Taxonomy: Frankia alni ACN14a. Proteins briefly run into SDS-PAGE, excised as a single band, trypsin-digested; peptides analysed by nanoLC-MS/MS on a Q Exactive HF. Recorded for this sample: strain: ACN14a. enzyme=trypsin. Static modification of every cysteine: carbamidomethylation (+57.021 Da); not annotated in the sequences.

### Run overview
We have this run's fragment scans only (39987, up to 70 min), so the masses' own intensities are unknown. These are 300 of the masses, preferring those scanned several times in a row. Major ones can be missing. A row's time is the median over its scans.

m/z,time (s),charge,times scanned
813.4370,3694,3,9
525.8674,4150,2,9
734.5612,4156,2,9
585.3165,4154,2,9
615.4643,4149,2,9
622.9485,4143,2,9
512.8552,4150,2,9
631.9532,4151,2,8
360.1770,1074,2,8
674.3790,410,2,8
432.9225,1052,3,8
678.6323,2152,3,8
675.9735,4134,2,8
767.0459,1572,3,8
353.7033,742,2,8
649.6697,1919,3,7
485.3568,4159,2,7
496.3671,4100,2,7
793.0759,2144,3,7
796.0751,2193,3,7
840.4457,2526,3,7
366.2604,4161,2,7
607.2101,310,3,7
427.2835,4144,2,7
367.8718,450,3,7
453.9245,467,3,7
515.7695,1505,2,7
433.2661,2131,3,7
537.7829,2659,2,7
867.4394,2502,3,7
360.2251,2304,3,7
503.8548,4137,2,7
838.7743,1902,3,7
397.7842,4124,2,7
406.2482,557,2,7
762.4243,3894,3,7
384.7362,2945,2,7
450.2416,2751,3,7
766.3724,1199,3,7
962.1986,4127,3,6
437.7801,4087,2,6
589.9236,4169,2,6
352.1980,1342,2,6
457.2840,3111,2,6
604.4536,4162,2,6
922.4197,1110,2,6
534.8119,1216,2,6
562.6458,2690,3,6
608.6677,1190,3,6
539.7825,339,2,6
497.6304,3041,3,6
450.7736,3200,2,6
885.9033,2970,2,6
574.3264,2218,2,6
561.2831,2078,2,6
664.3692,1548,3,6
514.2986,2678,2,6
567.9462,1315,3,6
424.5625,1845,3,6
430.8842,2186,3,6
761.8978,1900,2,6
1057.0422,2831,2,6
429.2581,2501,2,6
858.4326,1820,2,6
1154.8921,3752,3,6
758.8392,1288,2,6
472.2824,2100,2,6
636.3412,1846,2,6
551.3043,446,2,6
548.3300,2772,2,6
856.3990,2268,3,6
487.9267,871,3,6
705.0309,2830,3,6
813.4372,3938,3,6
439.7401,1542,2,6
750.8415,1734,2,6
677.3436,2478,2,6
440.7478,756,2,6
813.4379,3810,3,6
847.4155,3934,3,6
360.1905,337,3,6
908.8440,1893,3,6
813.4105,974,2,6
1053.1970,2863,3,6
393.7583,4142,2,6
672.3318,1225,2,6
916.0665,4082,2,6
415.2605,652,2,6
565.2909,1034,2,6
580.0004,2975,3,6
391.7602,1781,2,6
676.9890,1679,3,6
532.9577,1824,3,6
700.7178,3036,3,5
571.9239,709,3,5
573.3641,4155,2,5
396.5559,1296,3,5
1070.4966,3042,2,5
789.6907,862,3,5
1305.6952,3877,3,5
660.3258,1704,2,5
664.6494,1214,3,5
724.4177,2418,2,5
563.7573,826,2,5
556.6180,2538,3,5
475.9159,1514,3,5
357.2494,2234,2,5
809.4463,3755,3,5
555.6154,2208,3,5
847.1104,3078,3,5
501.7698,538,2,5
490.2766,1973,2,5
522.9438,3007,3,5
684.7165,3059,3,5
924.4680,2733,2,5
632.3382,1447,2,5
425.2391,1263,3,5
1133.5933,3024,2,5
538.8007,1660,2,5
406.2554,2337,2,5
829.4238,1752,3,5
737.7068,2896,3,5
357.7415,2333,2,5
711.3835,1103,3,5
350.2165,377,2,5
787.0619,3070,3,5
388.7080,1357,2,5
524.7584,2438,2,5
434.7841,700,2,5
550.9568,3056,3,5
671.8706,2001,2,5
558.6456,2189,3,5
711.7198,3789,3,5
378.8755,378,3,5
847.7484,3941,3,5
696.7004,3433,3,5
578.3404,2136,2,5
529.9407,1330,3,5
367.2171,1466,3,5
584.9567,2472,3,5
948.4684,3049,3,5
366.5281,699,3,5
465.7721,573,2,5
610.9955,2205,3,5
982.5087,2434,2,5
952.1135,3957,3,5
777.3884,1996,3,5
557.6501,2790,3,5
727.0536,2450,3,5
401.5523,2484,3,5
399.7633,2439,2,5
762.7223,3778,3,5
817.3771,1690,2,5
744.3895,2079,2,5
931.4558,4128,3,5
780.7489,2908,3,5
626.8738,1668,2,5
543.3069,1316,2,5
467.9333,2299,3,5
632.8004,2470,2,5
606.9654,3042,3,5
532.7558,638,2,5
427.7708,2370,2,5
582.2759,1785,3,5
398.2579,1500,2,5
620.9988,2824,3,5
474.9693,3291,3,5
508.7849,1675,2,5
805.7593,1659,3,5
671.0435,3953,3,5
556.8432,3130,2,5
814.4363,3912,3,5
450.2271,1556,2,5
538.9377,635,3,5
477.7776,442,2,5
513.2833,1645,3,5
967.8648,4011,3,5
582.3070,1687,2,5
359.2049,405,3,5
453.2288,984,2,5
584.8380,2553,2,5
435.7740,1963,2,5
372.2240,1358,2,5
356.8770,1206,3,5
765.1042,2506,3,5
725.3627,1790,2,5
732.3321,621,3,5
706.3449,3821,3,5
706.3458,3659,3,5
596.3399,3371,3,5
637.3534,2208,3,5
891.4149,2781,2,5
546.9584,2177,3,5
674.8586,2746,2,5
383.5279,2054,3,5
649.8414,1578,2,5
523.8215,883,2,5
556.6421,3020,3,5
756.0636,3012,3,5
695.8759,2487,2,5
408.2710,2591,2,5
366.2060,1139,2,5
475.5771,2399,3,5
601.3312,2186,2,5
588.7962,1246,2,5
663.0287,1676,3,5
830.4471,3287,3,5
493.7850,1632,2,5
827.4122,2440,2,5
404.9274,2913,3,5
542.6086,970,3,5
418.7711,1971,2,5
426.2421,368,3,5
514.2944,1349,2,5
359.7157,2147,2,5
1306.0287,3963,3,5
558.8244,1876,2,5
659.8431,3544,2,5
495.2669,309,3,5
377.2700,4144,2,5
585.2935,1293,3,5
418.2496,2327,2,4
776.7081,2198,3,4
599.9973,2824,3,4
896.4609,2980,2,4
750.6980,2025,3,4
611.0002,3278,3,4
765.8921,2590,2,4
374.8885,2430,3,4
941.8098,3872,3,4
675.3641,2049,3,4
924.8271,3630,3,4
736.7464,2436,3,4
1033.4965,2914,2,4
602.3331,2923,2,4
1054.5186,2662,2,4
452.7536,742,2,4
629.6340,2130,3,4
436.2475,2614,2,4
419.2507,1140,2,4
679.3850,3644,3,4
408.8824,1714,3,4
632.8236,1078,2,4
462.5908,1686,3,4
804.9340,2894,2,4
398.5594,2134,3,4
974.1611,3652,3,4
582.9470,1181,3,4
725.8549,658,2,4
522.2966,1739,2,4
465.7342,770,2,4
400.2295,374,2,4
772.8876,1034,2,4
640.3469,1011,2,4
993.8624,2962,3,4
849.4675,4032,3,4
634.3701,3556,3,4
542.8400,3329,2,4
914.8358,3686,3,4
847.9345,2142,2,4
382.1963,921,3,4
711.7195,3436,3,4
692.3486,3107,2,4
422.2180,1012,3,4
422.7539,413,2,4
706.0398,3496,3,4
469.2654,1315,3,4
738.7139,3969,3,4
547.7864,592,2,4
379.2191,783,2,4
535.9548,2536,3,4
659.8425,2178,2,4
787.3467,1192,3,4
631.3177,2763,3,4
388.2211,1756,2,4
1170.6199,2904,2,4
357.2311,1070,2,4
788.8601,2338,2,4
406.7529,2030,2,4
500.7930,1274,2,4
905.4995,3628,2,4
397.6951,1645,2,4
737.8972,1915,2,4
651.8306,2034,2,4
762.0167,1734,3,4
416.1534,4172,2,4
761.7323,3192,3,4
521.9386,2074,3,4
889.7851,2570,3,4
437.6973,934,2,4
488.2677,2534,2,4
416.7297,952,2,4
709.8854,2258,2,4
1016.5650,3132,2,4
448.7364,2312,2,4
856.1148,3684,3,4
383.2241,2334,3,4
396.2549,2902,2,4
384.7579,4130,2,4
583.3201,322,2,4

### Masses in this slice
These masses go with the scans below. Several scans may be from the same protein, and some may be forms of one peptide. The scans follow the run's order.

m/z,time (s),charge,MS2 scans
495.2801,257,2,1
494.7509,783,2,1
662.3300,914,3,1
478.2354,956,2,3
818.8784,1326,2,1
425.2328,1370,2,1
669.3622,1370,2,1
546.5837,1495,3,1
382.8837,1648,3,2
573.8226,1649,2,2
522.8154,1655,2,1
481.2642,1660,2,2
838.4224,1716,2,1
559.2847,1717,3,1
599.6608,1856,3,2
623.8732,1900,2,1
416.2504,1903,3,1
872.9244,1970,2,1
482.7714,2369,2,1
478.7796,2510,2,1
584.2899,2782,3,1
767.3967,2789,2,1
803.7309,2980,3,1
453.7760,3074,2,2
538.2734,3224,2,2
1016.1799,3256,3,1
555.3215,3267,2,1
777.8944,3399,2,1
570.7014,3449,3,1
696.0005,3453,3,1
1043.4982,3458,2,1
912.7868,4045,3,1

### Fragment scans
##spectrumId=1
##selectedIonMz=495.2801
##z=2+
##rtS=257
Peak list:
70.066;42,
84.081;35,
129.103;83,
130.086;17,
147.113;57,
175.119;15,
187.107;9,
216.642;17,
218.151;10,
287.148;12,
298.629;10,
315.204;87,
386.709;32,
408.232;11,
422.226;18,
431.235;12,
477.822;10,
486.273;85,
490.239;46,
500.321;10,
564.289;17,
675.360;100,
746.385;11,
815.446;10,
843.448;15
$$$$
Peptide: FRADGKPAK
Probability correct: 99%
Fragment ions: b6 (675.360); y3 (315.204); precursor-H2O^2+ (486.273); y1-H2O (129.103); y1 (147.113); b4 (490.239); Imm-P (70.066); Imm-K-NH3 (84.081); b7^2+ (386.709); b8^2+ (422.226); y1-NH3 (130.086); b8 (843.448); b2-NH3 (287.148); y2 (218.151); y5 (500.321)

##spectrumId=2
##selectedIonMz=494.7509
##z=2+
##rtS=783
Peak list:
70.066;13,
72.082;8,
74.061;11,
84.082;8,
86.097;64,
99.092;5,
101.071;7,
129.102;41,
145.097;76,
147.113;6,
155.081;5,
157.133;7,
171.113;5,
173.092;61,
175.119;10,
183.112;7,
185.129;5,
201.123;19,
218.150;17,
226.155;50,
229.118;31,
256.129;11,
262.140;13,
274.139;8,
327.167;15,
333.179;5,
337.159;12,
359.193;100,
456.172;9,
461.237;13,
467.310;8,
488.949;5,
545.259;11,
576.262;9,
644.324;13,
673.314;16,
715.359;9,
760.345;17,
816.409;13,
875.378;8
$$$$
Peptide: TATAVADPKD
Probability correct: 99%
Fragment ions: y3 (359.193); a2 (145.097); b2 (173.092); internal-PK (226.155); b4-H2O (327.167); y6 (644.324); y8 (816.409); y2 (262.140); Imm-P (70.066); a1 (74.061); b3-H2O (256.129); y5 (545.259); y7 (715.359); b3 (274.139); Imm-V (72.082); Imm-K-NH3 (84.082); internal-AV (171.113); b2-H2O (155.081)
Apparently also in the isolation window: IDSPDGADAK (2+, m/z 494.73): y1 (147.113); y2 (218.150); b2 (229.118); y3 (333.179); y5 (461.237); y6 (576.262); y7 (673.314); y8 (760.345); y9 (875.378)

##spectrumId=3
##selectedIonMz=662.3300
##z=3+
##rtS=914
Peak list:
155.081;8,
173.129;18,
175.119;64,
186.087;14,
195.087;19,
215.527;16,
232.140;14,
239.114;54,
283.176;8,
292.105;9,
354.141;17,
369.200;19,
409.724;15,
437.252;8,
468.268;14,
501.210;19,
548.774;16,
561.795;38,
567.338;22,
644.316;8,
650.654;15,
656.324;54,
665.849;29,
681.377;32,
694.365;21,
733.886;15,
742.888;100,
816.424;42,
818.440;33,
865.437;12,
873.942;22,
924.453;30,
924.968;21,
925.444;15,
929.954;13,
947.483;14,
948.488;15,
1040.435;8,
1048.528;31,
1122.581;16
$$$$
Peptide: HTDFPGPGKTEHNVVGHR
Probability correct: 99%
Fragment ions: y14^2+ (742.888); y1 (175.119); b2 (239.114); precursor-H2O^3+ (656.324); y15^2+ (816.424); y7 (818.440); y6 (681.377); y9 (1048.528); y17^2+ (924.453); y12^2+ (665.849); y16^2+ (873.942); y5 (567.338); y13^2+ (694.365); y3 (369.200); internal-GH (195.087); b4 (501.210); b3 (354.141); y7^2+ (409.724); y14-H2O^2+ (733.886); y8 M+1 (948.488); y8 (947.483); y4 (468.268); internal-PG (155.081); internal-PGK (283.176); internal-PGPGK (437.252)

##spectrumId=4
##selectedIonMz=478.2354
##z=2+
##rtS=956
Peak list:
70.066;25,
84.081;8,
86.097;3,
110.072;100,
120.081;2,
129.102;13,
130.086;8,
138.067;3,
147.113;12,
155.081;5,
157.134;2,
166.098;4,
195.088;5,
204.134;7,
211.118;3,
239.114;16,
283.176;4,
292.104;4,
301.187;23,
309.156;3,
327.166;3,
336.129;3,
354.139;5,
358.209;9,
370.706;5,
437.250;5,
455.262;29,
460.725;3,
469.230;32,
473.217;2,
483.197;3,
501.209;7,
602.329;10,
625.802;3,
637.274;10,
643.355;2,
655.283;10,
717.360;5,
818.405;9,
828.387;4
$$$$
Relative to scan 3, this peptide measures about 1029.51 Da lighter. The peaks in common include that scan's b2, b3 and b4.
Peptide: HTDFPGPGK
Probability correct: 99%
Fragment ions: Imm-H (110.072); precursor-H2O^2+ (469.230); y5 (455.262); Imm-P (70.066); y3 (301.187); b2 (239.114); y1-H2O (129.102); y1 (147.113); b6 (655.283); b6-H2O (637.274); y6 (602.329); y4 (358.209); y8 (818.405); Imm-K-NH3 (84.081); y1-NH3 (130.086); b4 (501.209); y2 (204.134); y7 (717.360); internal-PG (155.081); b3 (354.139); y3-H2O (283.176); a2 (211.118); b4-H2O (483.197); b3-H2O (336.129); internal-PGPG (309.156); a4 (473.217); Imm-F (120.081)

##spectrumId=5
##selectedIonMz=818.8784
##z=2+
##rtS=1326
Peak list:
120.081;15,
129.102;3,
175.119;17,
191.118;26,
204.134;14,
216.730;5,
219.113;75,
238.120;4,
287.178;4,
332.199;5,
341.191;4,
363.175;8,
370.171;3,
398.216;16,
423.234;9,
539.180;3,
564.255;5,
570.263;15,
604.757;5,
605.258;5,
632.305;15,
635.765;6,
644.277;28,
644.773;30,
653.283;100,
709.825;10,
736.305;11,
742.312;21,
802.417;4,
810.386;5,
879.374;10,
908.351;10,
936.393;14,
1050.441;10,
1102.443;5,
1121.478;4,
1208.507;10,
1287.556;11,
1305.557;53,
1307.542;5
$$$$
Peptide: FALPSANGHGDGDGHGK
Probability correct: 99%
Fragment ions: y14^2+ (653.283); b2 (219.113); y14 (1305.557); y14-NH3^2+ (644.773); y14-H2O^2+ (644.277); a2 (191.118); y8 (742.312); y4 (398.216); y6 (570.263); Imm-F (120.081); y10 (936.393); y2 (204.134); y14-H2O (1287.556); y15^2+ (709.825); y13 (1208.507); y9 (879.374); y11 (1050.441); y13^2+ M+1 (605.258); internal-PSANGH (564.255); b3 (332.199); y13^2+ (604.757); y3 (341.191); y12 (1121.478); internal-PSAN (370.171); y1-H2O (129.102)

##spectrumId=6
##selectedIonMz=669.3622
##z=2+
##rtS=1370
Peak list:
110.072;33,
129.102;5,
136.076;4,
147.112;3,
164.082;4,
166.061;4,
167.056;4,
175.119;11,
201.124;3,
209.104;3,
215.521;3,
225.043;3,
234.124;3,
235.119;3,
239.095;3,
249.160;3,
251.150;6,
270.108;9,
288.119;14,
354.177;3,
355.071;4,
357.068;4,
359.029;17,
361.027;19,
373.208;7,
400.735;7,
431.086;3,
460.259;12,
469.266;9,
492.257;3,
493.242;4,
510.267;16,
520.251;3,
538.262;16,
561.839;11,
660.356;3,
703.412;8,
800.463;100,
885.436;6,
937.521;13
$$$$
Peptide: ATDIHPGATVTVR
Probability correct: 90%
Fragment ions: y8 (800.463); Imm-H (110.072); b5 (538.262); a5 (510.267); b3 (288.119); y9 (937.521); y9-H2O^2+ (460.259); y1 (175.119); y9^2+ (469.266); b3-H2O (270.108); y7 (703.412); internal-ATVT (373.208); y8^2+ (400.735); internal-IH (251.150); b5-H2O (520.251); precursor-H2O^2+ (660.356); internal-HP (235.119); internal-TV (201.124)

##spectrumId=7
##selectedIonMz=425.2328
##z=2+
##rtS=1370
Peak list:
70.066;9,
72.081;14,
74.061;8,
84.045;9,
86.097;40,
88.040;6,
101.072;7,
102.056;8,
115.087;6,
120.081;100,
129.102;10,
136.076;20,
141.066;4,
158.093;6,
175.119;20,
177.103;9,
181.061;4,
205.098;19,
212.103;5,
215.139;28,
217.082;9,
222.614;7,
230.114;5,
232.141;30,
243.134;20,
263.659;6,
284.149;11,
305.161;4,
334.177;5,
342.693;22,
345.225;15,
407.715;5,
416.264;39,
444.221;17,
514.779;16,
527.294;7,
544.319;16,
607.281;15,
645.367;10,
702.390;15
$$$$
Peptide: FGTQAGLR
Probability correct: 99%
Fragment ions: Imm-F (120.081); Imm-L/I (86.097); y4 (416.264); y7-H2O^2+ (342.693); y1 (175.119); b2 (205.098); y5 (544.319); y3 (345.225); y7 (702.390); y6 (645.367); a2 (177.103); Imm-Q-NH3 (84.045); Imm-T (74.061); y5-NH3 (527.294); Imm-Q (101.072); y1-NH3 (158.093); internal-TQ (230.114); internal-TQ-H2O (212.103)

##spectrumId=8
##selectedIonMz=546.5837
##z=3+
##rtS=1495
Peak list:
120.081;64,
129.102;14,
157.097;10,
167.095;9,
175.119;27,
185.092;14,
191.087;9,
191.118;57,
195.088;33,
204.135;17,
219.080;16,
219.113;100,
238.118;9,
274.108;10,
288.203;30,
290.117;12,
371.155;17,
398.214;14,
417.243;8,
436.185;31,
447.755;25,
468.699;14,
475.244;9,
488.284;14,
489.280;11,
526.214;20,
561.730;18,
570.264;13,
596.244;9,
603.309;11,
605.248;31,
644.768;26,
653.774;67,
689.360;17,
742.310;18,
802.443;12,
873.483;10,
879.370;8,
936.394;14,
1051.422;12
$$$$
Against scan 5, the neutral mass is about 0.99 Da heavier. Shared peaks include that scan's b2, y2, y4, y6, y8, y9 and y10. Moved by the same mass, divided by the ion's charge: that scan's y11 to 1051.422, y13^2+ to 605.248, y14^2+ to 653.774.
Peptide: FALPSAN[+0.9840]GHGDGDGHGK
Probability correct: 99%
Fragment ions: b2 (219.113); y14^2+ (653.774); Imm-F (120.081); a2 (191.118); internal-GH (195.088); y13^2+ (605.248); y14^3+ (436.185); y14-H2O^2+ (644.768); y11^2+ (526.214); y8 (742.310); y12^2+ (561.730); y2 (204.135); internal-PSAN[+0.9840] (371.155); y1-H2O (129.102); y4 (398.214); internal-PS (185.092); y10 (936.394); y10^2+ (468.699); y6 (570.264); y11 (1051.422); internal-PS-CO (157.097); y13-H2O^2+ (596.244); y9 (879.370)

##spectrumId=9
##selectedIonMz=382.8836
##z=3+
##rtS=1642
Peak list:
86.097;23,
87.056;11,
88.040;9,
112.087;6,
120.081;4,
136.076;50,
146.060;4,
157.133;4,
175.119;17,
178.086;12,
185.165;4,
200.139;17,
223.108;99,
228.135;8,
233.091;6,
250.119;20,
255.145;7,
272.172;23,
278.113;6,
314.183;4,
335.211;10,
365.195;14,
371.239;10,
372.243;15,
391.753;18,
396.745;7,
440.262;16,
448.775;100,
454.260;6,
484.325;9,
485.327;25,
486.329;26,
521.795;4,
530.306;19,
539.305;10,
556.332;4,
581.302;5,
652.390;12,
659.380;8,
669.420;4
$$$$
Peptide: SYNLLQRPR
Probability correct: 99%
Fragment ions: y7^2+ (448.775); a2 (223.108); Imm-Y (136.076); y2 (272.172); Imm-L/I (86.097); internal-YN-CO (250.119); y8^2+ (530.306); y6^2+ (391.753); internal-NL-CO (200.139); y1 (175.119); y7-NH3^2+ (440.262); y5-NH3 (652.390); Imm-N (87.056); y4-NH3 (539.305); y5^2+ (335.211); internal-NL (228.135); y2-NH3 (255.145); internal-YN (278.113); b2-H2O (233.091); Imm-R-NH3 (112.087); y5 (669.420); y8-NH3^2+ (521.795); y4 (556.332)

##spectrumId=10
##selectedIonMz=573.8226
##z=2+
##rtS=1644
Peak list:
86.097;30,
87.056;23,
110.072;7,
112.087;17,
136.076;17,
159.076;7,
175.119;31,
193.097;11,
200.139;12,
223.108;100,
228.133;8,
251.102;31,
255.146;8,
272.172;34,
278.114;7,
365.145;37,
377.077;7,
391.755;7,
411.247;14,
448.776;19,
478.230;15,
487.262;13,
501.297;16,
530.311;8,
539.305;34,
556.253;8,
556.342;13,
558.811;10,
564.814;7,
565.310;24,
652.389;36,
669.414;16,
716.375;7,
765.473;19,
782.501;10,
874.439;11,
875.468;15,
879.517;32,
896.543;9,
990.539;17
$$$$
The same neutral mass as scan 9, in a different charge state and at about the same time. Shared peaks include that scan's y1, y2, y5, y6^2+, y7^2+ and y8^2+.
Peptide: SYNLLQRPR
Probability correct: 99%
Fragment ions: a2 (223.108); b3 (365.145); y5-NH3 (652.389); y2 (272.172); y4-NH3 (539.305); y7-NH3 (879.517); y1 (175.119); b2 (251.102); Imm-L/I (86.097); precursor-NH3^2+ (565.310); Imm-N (87.056); y6-NH3 (765.473); y7^2+ (448.776); Imm-R-NH3 (112.087); Imm-Y (136.076); y5 (669.414); b7 (875.468); b4 (478.230); y3-NH3 (411.247); internal-NL-CO (200.139); y6 (782.501); y7 (896.543); y2-NH3 (255.146); internal-NL (228.133); y8^2+ (530.311); internal-YN (278.114); y6^2+ (391.755); precursor-H2O^2+ (564.814)

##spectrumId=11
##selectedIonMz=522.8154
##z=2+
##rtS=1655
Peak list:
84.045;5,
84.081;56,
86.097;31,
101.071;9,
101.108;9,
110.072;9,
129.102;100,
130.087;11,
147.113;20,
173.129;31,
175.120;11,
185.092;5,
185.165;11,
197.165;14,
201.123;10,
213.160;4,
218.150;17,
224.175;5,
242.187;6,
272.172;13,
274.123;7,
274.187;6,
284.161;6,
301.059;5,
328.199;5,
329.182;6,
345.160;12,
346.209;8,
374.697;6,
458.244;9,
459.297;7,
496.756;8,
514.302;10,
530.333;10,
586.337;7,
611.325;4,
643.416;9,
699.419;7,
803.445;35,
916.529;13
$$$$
Peptide: KICLALQAK
Probability correct: 99%
Fragment ions: y1-H2O (129.102); Imm-K-NH3 (84.081); y7 (803.445); Imm-L/I (86.097); y1 (147.113); y2 (218.150); y8 (916.529); internal-CLA (345.160); y1-NH3 (130.087); y5 (530.333); y2-NH3 (201.123); precursor-NH3^2+ (514.302); y6 (643.416); a1 (101.108); internal-ICLA (458.244); Imm-Q (101.071); y3 (346.209); y4 (459.297); b6 (699.419); b5 (586.337); b2 (242.187); y3-NH3 (329.182); y3-H2O (328.199); Imm-Q-NH3 (84.045); b2-H2O (224.175)

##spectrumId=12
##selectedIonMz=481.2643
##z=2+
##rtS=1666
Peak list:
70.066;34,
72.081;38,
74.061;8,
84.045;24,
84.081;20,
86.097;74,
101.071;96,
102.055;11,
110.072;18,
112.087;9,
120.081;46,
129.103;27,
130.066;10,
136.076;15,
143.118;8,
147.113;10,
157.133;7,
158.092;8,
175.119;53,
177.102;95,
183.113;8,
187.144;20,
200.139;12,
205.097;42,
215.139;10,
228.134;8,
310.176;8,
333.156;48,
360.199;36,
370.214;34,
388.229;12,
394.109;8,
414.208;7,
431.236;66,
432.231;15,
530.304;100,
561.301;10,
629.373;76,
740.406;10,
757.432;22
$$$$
Peptide: GFQVVAGQR
Probability correct: 99%
Fragment ions: y5 (530.304); Imm-Q (101.071); a2 (177.102); y6 (629.373); y4 (431.236); y1 (175.119); b3 (333.156); Imm-F (120.081); b2 (205.097); Imm-V (72.081); y3 (360.199); Imm-Q-NH3 (84.045); y7 (757.432); internal-QV-CO (200.139); y7-NH3 (740.406); Imm-R-NH3 (112.087); y1-NH3 (158.092); internal-QV (228.134)

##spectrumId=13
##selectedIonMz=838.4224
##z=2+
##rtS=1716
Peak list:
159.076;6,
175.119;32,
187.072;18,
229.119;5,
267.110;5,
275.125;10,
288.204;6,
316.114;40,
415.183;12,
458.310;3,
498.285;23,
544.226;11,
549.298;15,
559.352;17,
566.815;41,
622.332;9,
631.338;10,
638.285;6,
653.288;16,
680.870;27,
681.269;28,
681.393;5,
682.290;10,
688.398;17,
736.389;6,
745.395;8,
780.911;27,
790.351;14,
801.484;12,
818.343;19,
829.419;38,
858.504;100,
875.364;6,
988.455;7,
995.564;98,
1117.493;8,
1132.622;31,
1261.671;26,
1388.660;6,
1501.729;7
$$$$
Peptide: DAEVEHHGIETGIIR
Probability correct: 99%
Fragment ions: y8 (858.504); y9 (995.564); y10^2+ (566.815); b3 (316.114); precursor-H2O^2+ (829.419); y1 (175.119); y10 (1132.622); y14^2+ (780.911); y12^2+ (680.870); y11 (1261.671); y9^2+ (498.285); b7 (818.343); b2 (187.072); y5 (559.352); y6 (688.398); a7 (790.351); b4 (415.183); y7 (801.484); b5 (544.226); y11^2+ (631.338); internal-HH (275.125); y11-H2O^2+ (622.332); y13^2+ (745.395); b10 (1117.493); b9 (988.455); b14 (1501.729); a2 (159.076); b8 (875.364); y2 (288.204); b12^2+ (638.285); y13-H2O^2+ (736.389); internal-EV (229.119); internal-EH (267.110); y4 (458.310)

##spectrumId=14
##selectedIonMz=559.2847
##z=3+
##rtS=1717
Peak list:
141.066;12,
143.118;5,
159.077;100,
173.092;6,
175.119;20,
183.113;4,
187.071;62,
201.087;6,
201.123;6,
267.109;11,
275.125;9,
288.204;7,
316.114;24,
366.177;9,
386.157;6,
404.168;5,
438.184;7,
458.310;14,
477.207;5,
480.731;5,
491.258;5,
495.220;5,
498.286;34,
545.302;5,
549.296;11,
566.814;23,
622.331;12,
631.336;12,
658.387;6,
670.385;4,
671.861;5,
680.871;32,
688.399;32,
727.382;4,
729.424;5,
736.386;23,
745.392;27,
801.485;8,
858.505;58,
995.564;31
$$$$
The same neutral mass as scan 13, at another charge and at about the same time. Shared peaks include scan 13's y7, y8, y9, y9^2+, y10^2+, y11^2+, y12^2+ and y13^2+.
Peptide: DAEVEHHGIETGIIR
Probability correct: 99%
Fragment ions: a2 (159.077); b2 (187.071); y8 (858.505); y9^2+ (498.286); y6 (688.399); y12^2+ (680.871); y9 (995.564); y13^2+ (745.392); b3 (316.114); y10^2+ (566.814); y13-H2O^2+ (736.386); y1 (175.119); y4 (458.310); y11-H2O^2+ (622.331); y11^2+ (631.336); internal-EH (267.109); internal-VEH (366.177); internal-HH (275.125); y7 (801.485); b8^2+ (438.184); y2 (288.204); internal-AE-CO (173.092); internal-AE (201.087); internal-EHH-H2O (386.157); internal-EVEH (495.220); y12-H2O^2+ (671.861); internal-EHH (404.168); y6-H2O (670.385)

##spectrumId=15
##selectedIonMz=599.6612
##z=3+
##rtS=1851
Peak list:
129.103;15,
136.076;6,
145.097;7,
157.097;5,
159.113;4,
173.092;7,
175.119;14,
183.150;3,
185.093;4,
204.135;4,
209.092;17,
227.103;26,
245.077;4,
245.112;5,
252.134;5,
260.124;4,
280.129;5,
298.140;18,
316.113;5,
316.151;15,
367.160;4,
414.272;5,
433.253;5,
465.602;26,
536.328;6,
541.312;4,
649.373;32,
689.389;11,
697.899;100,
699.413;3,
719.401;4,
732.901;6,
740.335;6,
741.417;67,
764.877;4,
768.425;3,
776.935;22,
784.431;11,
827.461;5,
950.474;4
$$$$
Peptide: [+42.0106]-TTASPPEFVKRPTPAR
Probability correct: 99%
Fragment ions: y12^2+ (697.899); y13^2+ (741.417); y11^2+ (649.373); b2-H2O (227.103); y14^2+ (776.935); b3-H2O (298.140); b3 (316.151); y1 (175.119); y12-NH3^2+ (689.389); internal-TA-CO (145.097); internal-TA (173.092); y9^2+ (536.328); y13-NH3^2+ (732.901); b2 (245.112); y15^2+ (827.461); internal-SP-CO (157.097); internal-TAS (260.124); y5 (541.312); internal-SP (185.093); y14-NH3^2+ (768.425)

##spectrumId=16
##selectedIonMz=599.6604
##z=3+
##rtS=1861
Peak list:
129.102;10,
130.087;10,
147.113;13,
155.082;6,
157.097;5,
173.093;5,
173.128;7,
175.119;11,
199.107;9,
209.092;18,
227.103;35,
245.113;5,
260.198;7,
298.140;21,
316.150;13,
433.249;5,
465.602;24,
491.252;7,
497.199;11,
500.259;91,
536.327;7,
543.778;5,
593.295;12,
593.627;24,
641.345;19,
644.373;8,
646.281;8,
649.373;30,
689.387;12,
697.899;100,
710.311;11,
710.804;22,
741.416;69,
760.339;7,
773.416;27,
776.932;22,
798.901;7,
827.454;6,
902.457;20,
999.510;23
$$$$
Same precursor as scan 15 and at about the same time. Shared peaks include scan 15's b3, y1, y9^2+, y11^2+, y12^2+, y13^2+, y14^2+ and y15^2+.
Peptide: [+42.0106]-TTASPPEFVKRPTPAR
Probability correct: 90%
Fragment ions: y12^2+ (697.899); y13^2+ (741.416); b2-H2O (227.103); y11^2+ (649.373); y14^2+ (776.932); b3-H2O (298.140); b3 (316.150); y12-NH3^2+ (689.387); y1 (175.119); internal-PT (199.107); y9^2+ (536.327); internal-TA-H2O (155.082); y15^2+ (827.454); b2 (245.113); internal-TA (173.093)

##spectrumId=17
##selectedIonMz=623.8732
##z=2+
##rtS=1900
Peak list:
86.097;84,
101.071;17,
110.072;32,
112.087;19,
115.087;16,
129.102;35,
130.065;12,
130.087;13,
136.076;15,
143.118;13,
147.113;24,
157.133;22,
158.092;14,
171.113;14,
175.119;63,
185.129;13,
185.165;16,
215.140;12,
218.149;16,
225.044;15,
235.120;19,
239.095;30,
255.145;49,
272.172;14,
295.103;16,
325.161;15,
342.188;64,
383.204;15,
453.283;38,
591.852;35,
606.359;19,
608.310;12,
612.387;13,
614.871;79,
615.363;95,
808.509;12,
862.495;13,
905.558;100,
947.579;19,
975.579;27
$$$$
Peptide: QGRPPVGLGLPR
Probability correct: 99%
Fragment ions: y9 (905.558); precursor-NH3^2+ (615.363); Imm-L/I (86.097); precursor-H2O^2+ (614.871); b3 (342.188); y1 (175.119); y2-NH3 (255.145); y9^2+ (453.283); b10 (975.579); Imm-R-NH3 (112.087); a10 (947.579); a1 (101.071); b3-NH3 (325.161); internal-GL (171.113); y2 (272.172); a2 (158.092); y6 (612.387); b9 (862.495); internal-GL-CO (143.118); y8 (808.509)

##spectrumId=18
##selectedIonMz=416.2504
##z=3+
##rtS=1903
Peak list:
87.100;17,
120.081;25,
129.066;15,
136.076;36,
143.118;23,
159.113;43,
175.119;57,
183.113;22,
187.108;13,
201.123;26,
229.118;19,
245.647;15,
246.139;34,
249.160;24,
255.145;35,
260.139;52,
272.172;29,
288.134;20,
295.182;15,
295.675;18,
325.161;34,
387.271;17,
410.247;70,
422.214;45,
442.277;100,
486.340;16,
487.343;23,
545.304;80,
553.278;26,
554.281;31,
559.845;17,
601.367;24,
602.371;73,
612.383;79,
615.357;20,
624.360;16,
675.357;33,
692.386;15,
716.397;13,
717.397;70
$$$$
The same neutral mass as scan 17, at another charge and at about the same time. Shared peaks include that scan's y1, y2 and y6.
Peptide: QGRPPVGLGLPR
Probability correct: 99%
Fragment ions: y4 (442.277); y6 (612.383); precursor-H2O^3+ (410.247); y1 (175.119); b5-NH3^2+ (260.139); b4-NH3 (422.214); y2-NH3 (255.145); b3-NH3 (325.161); b7-NH3 (675.357); y2 (272.172); y11^2+ (559.845); b7 (692.386)

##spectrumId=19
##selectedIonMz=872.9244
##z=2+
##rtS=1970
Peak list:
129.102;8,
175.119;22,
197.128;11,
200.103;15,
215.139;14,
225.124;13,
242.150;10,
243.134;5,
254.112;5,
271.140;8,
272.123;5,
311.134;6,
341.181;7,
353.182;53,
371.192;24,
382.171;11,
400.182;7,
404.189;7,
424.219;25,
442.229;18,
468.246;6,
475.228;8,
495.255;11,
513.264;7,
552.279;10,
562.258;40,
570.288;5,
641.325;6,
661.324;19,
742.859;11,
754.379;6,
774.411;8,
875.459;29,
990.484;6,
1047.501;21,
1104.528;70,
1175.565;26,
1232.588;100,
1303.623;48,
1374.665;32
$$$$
Peptide: EIQAAGAGGDTLVSANDR
Probability correct: 99%
Fragment ions: y13 (1232.588); y11 (1104.528); b3-H2O (353.182); y14 (1303.623); y5 (562.258); y15 (1374.665); y8 (875.459); y12 (1175.565); b4-H2O (424.219); b3 (371.192); y1 (175.119); y10 (1047.501); y6 (661.324); b4 (442.229); internal-QA (200.103); a2 (215.139); b2-H2O (225.124); y16-H2O^2+ (742.859); b5-H2O (495.255); b6-H2O (552.279); internal-IQ (242.150); internal-QAA (271.140); y7 (774.411); y4 (475.228); y3 (404.189); b5 (513.264); y9 (990.484); b7 (641.325); b6 (570.288); b2 (243.134)

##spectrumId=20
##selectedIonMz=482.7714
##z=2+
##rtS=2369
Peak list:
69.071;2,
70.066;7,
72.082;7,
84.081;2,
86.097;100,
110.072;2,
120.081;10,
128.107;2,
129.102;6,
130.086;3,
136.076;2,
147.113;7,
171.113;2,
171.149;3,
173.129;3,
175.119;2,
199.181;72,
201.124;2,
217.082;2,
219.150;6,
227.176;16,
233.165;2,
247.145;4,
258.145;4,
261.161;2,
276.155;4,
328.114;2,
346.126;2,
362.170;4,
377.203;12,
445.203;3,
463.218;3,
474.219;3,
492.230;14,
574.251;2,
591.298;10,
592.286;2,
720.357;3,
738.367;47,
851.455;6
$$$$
Peptide: IIFVDTEK
Probability correct: 99%
Fragment ions: Imm-L/I (86.097); a2 (199.181); y6 (738.367); b2 (227.176); y4 (492.230); y3 (377.203); Imm-F (120.081); y5 (591.298); Imm-V (72.082); y1 (147.113); y1-H2O (129.102); internal-FV-CO (219.150); y7 (851.455); y2 (276.155); internal-FVD (362.170); internal-FV (247.145); y2-H2O (258.145); y6-H2O (720.357); internal-FVDT (463.218); y4-H2O (474.219); y1-NH3 (130.086); internal-DTE-H2O (328.114); Imm-K-NH3 (84.081); internal-IF-CO (233.165); internal-DT (217.082); internal-IF (261.161); internal-DTE (346.126)

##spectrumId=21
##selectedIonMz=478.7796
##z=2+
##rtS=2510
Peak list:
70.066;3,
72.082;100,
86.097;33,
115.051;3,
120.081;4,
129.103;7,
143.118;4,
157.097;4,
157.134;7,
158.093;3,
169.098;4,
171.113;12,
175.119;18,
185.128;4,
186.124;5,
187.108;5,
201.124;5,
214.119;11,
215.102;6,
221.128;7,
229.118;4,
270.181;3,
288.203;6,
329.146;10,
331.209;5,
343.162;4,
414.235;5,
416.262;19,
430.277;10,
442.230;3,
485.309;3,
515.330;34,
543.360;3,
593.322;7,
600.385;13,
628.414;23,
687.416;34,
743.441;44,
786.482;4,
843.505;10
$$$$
Peptide: GGVDLVQLR
Probability correct: 99%
Fragment ions: Imm-V (72.082); y6 (743.441); y4 (515.330); Imm-L/I (86.097); y5 (628.414); y3 (416.262); y1 (175.119); b3 (214.119); b4 (329.146); internal-GV-CO (129.103); internal-VD (215.102); y2 (288.203); internal-VD-CO (187.108); a3 (186.124); internal-DL-CO (201.124); internal-GV (157.097); internal-DL (229.118); b5 (442.230); y1-NH3 (158.093); b2 (115.051)
Apparently also in the isolation window: LGVSGIVGVR (2+, m/z 478.80): b2 (171.113); b3 (270.181); y3 (331.209); b5 (414.235); y4 (430.277); y5 (543.360); y6 (600.385); y7 (687.416); y8 (786.482); y9 (843.505)

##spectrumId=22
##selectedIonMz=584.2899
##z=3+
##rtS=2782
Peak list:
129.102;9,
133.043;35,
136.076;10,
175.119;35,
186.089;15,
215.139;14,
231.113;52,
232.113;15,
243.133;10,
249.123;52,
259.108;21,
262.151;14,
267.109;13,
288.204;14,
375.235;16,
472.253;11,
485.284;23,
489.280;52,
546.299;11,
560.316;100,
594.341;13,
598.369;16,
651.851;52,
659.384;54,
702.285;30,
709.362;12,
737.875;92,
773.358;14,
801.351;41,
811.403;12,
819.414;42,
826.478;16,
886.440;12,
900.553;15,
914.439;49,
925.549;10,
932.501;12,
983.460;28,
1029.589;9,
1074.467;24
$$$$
Peptide: EFGDDRVLCVANLSR
Probability correct: 99%
Fragment ions: y5 (560.316); y13^2+ (737.875); y6 (659.384); y4 (489.280); y11^2+ (651.851); a2 (249.123); b8-H2O (914.439); y7 (819.414); b7-H2O (801.351); Imm-C(cam) (133.043); y1 (175.119); b6-H2O (702.285); b9-H2O (1074.467); b2-H2O (259.108); y3 (375.235); internal-AN (186.089); y2 (262.151); y10^2+ (594.341); y14^2+ (811.403); y8 (932.501); y12^2+ (709.362); y4-NH3 (472.253)

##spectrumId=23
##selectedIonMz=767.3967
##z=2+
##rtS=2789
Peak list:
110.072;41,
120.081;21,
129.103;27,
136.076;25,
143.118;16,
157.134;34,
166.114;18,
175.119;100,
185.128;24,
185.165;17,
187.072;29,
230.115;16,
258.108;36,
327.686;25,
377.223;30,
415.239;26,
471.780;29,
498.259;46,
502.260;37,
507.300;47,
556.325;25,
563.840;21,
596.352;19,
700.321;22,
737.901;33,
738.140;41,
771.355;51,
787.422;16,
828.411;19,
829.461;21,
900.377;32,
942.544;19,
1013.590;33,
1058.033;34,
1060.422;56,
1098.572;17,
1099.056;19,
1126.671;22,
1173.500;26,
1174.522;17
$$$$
Peptide: no reliable match

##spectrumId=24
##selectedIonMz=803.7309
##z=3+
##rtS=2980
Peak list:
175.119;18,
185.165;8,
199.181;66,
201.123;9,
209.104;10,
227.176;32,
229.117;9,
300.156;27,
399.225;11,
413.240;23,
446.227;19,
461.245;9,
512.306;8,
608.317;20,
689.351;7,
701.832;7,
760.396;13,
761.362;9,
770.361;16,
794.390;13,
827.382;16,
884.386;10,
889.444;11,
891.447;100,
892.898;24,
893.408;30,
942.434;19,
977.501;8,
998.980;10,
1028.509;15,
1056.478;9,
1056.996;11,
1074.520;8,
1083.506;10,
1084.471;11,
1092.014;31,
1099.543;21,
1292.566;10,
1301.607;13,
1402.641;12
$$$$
Peptide: IIADLVMNHTSDAHPWFQASR
Probability correct: 99%
Fragment ions: y7 (891.447); a2 (199.181); b2 (227.176); y19^2+ (1092.014); internal-IAD (300.156); y15^2+ (892.898); b4 (413.240); y9 (1099.543); y5 (608.317); y16^2+ (942.434); y7^2+ (446.227); y1 (175.119); y13^2+ (770.361); y14^2+ (827.382); y8 (1028.509); y11 (1301.607); y6 (794.390); y12 (1402.641); internal-ADLV (399.225); y19-NH3^2+ (1083.506); y17^2+ (998.980); y15-NH3^2+ (884.386); internal-AH (209.104); internal-DL (229.117); y13-H2O^2+ (761.362); y4 (461.245); y18^2+ (1056.478); internal-DL-CO (201.123); b19^2+ (1074.520); y12^2+ (701.832)

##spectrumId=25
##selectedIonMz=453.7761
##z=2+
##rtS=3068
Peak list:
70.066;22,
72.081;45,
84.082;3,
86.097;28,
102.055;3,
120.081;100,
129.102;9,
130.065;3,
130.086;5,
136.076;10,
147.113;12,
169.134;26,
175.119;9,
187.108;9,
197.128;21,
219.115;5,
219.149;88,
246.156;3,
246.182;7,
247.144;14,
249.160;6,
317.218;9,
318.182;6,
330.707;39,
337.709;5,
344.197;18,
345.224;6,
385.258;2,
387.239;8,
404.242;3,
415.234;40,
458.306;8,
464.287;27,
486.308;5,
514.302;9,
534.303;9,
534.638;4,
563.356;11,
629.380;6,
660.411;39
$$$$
Peptide: VFPVFAVK
Probability correct: 99%
Fragment ions: Imm-F (120.081); a2 (219.149); Imm-V (72.081); internal-PVFA (415.234); y6^2+ (330.707); y6 (660.411); y4 (464.287); internal-PV-CO (169.134); Imm-P (70.066); internal-PV (197.128); b3 (344.197); b2 (247.144); y1 (147.113); y5 (563.356); internal-PVFAV (514.302); y3 (317.218); y1-H2O (129.102); y2 (246.182); internal-VFA (318.182); internal-FA (219.115); y1-NH3 (130.086); Imm-K-NH3 (84.082); y7^2+ (404.242)

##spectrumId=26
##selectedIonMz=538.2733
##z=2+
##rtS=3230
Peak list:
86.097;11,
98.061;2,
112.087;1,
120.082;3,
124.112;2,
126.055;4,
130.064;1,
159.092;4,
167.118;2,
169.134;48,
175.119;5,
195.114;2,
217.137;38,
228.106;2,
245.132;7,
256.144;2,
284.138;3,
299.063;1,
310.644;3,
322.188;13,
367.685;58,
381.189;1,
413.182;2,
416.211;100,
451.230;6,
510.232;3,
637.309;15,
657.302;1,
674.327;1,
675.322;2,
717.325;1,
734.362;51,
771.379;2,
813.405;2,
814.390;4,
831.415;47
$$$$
Peptide: LMPPWEFR
Probability correct: 99%
Fragment ions: y6^2+ (416.211); y5^2+ (367.685); y5 (734.362); y6 (831.415); a2 (217.137); y4 (637.309); y2 (322.188); Imm-L/I (86.097); b2 (245.132); y3 (451.230); y1 (175.119); Imm-W (159.092); y6-NH3 (814.390); Imm-F (120.082); internal-PPWE (510.232); internal-PW (284.138); y4-NH3^2+ (310.644); internal-PP (195.114); internal-PW-CO (256.144); internal-PWE (413.182); internal-PP-CO (167.118); y6-H2O (813.405); internal-PPW (381.189); internal-PPWEF (657.302); Imm-R-NH3 (112.087)

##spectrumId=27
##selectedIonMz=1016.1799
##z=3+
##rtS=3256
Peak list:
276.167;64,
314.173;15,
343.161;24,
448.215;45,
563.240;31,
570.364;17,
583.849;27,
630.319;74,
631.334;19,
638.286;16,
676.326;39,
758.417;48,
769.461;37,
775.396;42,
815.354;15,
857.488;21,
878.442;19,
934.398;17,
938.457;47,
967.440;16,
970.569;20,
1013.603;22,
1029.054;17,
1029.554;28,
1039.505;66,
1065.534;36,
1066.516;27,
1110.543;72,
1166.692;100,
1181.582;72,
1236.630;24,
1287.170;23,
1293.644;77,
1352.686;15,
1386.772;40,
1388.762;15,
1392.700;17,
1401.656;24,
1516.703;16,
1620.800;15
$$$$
Peptide: GKVTAISATAISLTSEDGYAATYVIDGDTR
Probability correct: 90%
Fragment ions: y10 (1110.543); y11 (1181.582); y9 (1039.505); y2 (276.167); y8 (938.457); y4 (448.215); y7 (775.396); y6 (676.326); y5 (563.240); y13 (1401.656); b11 (1013.603); b6 (570.364); y14 (1516.703)

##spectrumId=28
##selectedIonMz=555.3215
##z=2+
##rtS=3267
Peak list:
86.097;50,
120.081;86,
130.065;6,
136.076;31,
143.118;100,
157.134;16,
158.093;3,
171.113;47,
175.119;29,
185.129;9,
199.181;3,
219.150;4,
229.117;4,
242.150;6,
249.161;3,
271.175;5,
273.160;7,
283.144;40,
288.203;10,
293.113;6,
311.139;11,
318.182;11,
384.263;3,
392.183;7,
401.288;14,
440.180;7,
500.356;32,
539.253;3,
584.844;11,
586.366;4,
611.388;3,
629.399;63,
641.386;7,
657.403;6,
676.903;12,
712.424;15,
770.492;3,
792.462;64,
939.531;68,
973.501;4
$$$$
Peptide: AVFYEVLIR
Probability correct: 99%
Fragment ions: a2 (143.118); Imm-F (120.081); y7 (939.531); y6 (792.462); y5 (629.399); Imm-L/I (86.097); b2 (171.113); internal-FY-CO (283.144); y4 (500.356); Imm-Y (136.076); y1 (175.119); y3 (401.288); b3 (318.182); internal-FY (311.139); y2 (288.203); internal-FYE (440.180); internal-YEV (392.183); internal-YE (293.113); y2-NH3 (271.175); internal-EV (229.117); y1-NH3 (158.093); y5-H2O (611.388); y3-NH3 (384.263); internal-VFYE (539.253)

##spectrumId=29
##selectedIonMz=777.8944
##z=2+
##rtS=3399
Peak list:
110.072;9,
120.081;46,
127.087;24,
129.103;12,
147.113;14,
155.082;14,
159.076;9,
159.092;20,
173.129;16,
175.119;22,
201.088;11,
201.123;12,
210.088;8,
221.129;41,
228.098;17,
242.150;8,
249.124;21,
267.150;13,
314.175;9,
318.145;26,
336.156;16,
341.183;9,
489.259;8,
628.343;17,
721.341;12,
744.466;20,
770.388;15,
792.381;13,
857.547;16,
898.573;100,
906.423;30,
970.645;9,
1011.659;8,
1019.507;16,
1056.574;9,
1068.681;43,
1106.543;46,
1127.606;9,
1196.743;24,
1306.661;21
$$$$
Peptide: TFSISLNAMTWAGR
Probability correct: 99%
Fragment ions: y10 (1106.543); Imm-F (120.081); a2 (221.129); y8 (906.423); b3-H2O (318.145); y1 (175.119); b2 (249.124); y12 (1306.661); Imm-W (159.092); y9 (1019.507); internal-SI-CO (173.129); b3 (336.156); y7 (792.381); y6 (721.341); internal-SI (201.123); y4 (489.259)
Apparently also in the isolation window: GTSLQGLPVIVLTTR (2+, m/z 777.97): b2 (159.076); y8 (898.573); y9 (1011.659); y10 (1068.681); y11 (1196.743)

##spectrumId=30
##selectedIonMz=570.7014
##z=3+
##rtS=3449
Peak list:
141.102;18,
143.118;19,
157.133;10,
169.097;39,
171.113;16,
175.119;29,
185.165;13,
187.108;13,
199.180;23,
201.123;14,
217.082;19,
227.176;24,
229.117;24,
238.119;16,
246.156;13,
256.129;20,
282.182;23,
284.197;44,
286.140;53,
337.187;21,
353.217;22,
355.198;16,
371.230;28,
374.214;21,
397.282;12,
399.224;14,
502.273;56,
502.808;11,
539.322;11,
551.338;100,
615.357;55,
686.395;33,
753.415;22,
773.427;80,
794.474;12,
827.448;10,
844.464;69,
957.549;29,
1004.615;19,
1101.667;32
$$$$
Peptide: IGLIIVPPIAYAITKK
Probability correct: 90%
Fragment ions: y10^2+ (551.338); b3 (284.197); y10 (1101.667); internal-PIA (282.182); y6-H2O^2+ (353.217); y9 (1004.615); a2 (143.118); b2 (171.113); y7 (794.474); b4 (397.282); y9^2+ (502.808)
Apparently also in the isolation window: LDGIPASVLASALQQAR (3+, m/z 570.66): y1 (175.119); b2 (229.117); y2 (246.156); b3 (286.140); y3 (374.214); b4 (399.224); y4 (502.273); y5 (615.357); y6 (686.395); b8 (753.415); y7 (773.427); y8 (844.464); y9 (957.549)

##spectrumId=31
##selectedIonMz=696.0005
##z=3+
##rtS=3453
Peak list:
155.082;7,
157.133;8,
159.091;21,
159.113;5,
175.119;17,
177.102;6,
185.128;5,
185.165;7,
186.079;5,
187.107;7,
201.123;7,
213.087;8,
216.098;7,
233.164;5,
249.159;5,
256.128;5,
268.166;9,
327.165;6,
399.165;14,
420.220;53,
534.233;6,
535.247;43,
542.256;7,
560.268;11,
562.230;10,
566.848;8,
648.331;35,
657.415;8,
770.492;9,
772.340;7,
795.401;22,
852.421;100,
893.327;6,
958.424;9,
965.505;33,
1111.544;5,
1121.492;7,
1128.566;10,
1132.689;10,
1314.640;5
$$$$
Peptide: VSSASQPDWYIGFLDGSTR
Probability correct: 99%
Fragment ions: y8 (852.421); y4 (420.220); y5 (535.247); y6 (648.331); y9 (965.505); y7 (795.401); Imm-W (159.091); y1 (175.119); internal-PDW (399.165); b6 (560.268); internal-PDWY (562.230); y10 (1128.566); b9 (958.424); internal-PD (213.087); b8 (772.340); internal-SQ (216.098); b6-H2O (542.256); b10 (1121.492); b2 (187.107); b4-H2O (327.165); y10-NH3 (1111.544); y11 (1314.640); a2 (159.113); b3-H2O (256.128)

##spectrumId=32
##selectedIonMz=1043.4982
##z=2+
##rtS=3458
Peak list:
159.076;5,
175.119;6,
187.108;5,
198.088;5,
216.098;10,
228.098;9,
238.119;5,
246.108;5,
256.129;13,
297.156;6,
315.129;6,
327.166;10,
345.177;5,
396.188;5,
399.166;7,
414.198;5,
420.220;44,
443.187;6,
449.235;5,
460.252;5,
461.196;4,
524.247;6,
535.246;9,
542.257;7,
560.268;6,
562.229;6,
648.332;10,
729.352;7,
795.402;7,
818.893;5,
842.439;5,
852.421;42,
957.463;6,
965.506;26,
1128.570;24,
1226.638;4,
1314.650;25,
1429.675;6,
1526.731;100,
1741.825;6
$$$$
The same neutral mass as scan 31, in a different charge state and at about the same time. Shared peaks include that scan's y4, y5, y6, y7, y8, y9, y10 and y11.
Peptide: VSSASQPDWYIGFLDGSTR
Probability correct: 99%
Fragment ions: y13 (1526.731); y4 (420.220); y8 (852.421); y9 (965.506); y11 (1314.650); y10 (1128.570); b3-H2O (256.129); b4-H2O (327.166); y6 (648.332); internal-SQ (216.098); y5 (535.246); internal-SSA-H2O (228.098); y7 (795.402); b6-H2O (542.257); internal-PDW (399.166); b6 (560.268); y15 (1741.825); y1 (175.119); internal-PDWY (562.229); y12 (1429.675); b2 (187.108); b5-H2O (414.198); internal-SSA (246.108); b4 (345.177); internal-SA (159.076); internal-SQ-H2O (198.088); y14-H2O^2+ (818.893)

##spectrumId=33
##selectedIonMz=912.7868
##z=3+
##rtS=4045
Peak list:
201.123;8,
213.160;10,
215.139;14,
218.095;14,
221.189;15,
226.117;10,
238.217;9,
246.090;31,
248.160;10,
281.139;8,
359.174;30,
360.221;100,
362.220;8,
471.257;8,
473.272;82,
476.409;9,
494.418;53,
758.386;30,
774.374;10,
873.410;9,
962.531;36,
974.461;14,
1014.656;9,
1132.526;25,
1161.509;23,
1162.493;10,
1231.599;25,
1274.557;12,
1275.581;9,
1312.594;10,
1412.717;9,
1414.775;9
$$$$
Peptide: none found

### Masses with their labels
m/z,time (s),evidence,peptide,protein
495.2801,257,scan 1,FRADGKPAK,Uncharacterized protein (Q0RQA3)
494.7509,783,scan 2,TATAVADPKD,Uncharacterized protein (Q0RQA3)
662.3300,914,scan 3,HTDFPGPGKTEHNVVGHR,qcrB
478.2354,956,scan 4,HTDFPGPGK,qcrB
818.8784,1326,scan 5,FALPSANGHGDGDGHGK,qcrB
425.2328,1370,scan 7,FGTQAGLR,qcrB
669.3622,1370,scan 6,ATDIHPGATVTVR,Uncharacterized protein (Q0RQA3)
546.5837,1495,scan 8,FALPSAN[+0.9840]GHGDGDGHGK,qcrB
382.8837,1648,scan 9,SYNLLQRPR,qcrB
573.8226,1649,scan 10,SYNLLQRPR,qcrB
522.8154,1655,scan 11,KICLALQAK,qcrB
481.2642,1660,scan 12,GFQVVAGQR,Uncharacterized protein (Q0RQA3)
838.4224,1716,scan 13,DAEVEHHGIETGIIR,qcrB
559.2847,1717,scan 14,DAEVEHHGIETGIIR,qcrB
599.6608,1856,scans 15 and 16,[+42.0106]-TTASPPEFVKRPTPAR,qcrB
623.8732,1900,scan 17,QGRPPVGLGLPR,thiE
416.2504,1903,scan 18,QGRPPVGLGLPR,thiE
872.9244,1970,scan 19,EIQAAGAGGDTLVSANDR,thiE
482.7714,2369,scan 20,IIFVDTEK,treS
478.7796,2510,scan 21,GGVDLVQLR,thiE
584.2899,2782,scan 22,EFGDDRVLCVANLSR,treS
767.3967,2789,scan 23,unknown,-
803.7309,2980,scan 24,IIADLVMNHTSDAHPWFQASR,treS
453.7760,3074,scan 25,VFPVFAVK,qcrB
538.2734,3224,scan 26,LMPPWEFR,qcrB
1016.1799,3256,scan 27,GKVTAISATAISLTSEDGYAATYVIDGDTR,Uncharacterized protein (Q0RQA3)
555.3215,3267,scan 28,AVFYEVLIR,treS
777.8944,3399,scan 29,TFSISLNAMTWAGR,qcrB
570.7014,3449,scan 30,IGLIIVPPIAYAITKK,qcrB
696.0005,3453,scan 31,VSSASQPDWYIGFLDGSTR,qcrB
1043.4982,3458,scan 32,VSSASQPDWYIGFLDGSTR,qcrB
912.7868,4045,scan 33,unknown,-

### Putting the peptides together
- Scans 1, 2, 6, 12 and 27: 5 peptides of Uncharacterized protein (FRAAL1618, Q0RQA3). These scans cover residues 82-142 and 151-160 of its 160 residues.
- Scans 3, 4, 5, 7, 8, 9, 10, 11, 13, 14, 15, 16, 25, 26, 29, 30, 31 and 32: 13 peptides of Cytochrome bc1 complex cytochrome b subunit (qcrB, Q0RFJ4). These scans cover residues 2-17, 27-34, 241-266, 301-327, 367-375, 406-458 and 487-503 of its 537 residues.
- Scans 17, 18, 19 and 21: 3 peptides of Thiamine-phosphate synthase (thiE, Q0RFM7). These scans cover residues 38-46, 61-78 and 146-157 of its 221 residues.
- Scans 20, 22, 24 and 28: 4 peptides of maltose alpha-D-glucosyltransferase (treS, Q0RDE4). These scans cover residues 62-70, 148-168, 193-200 and 530-544 of its 600 residues.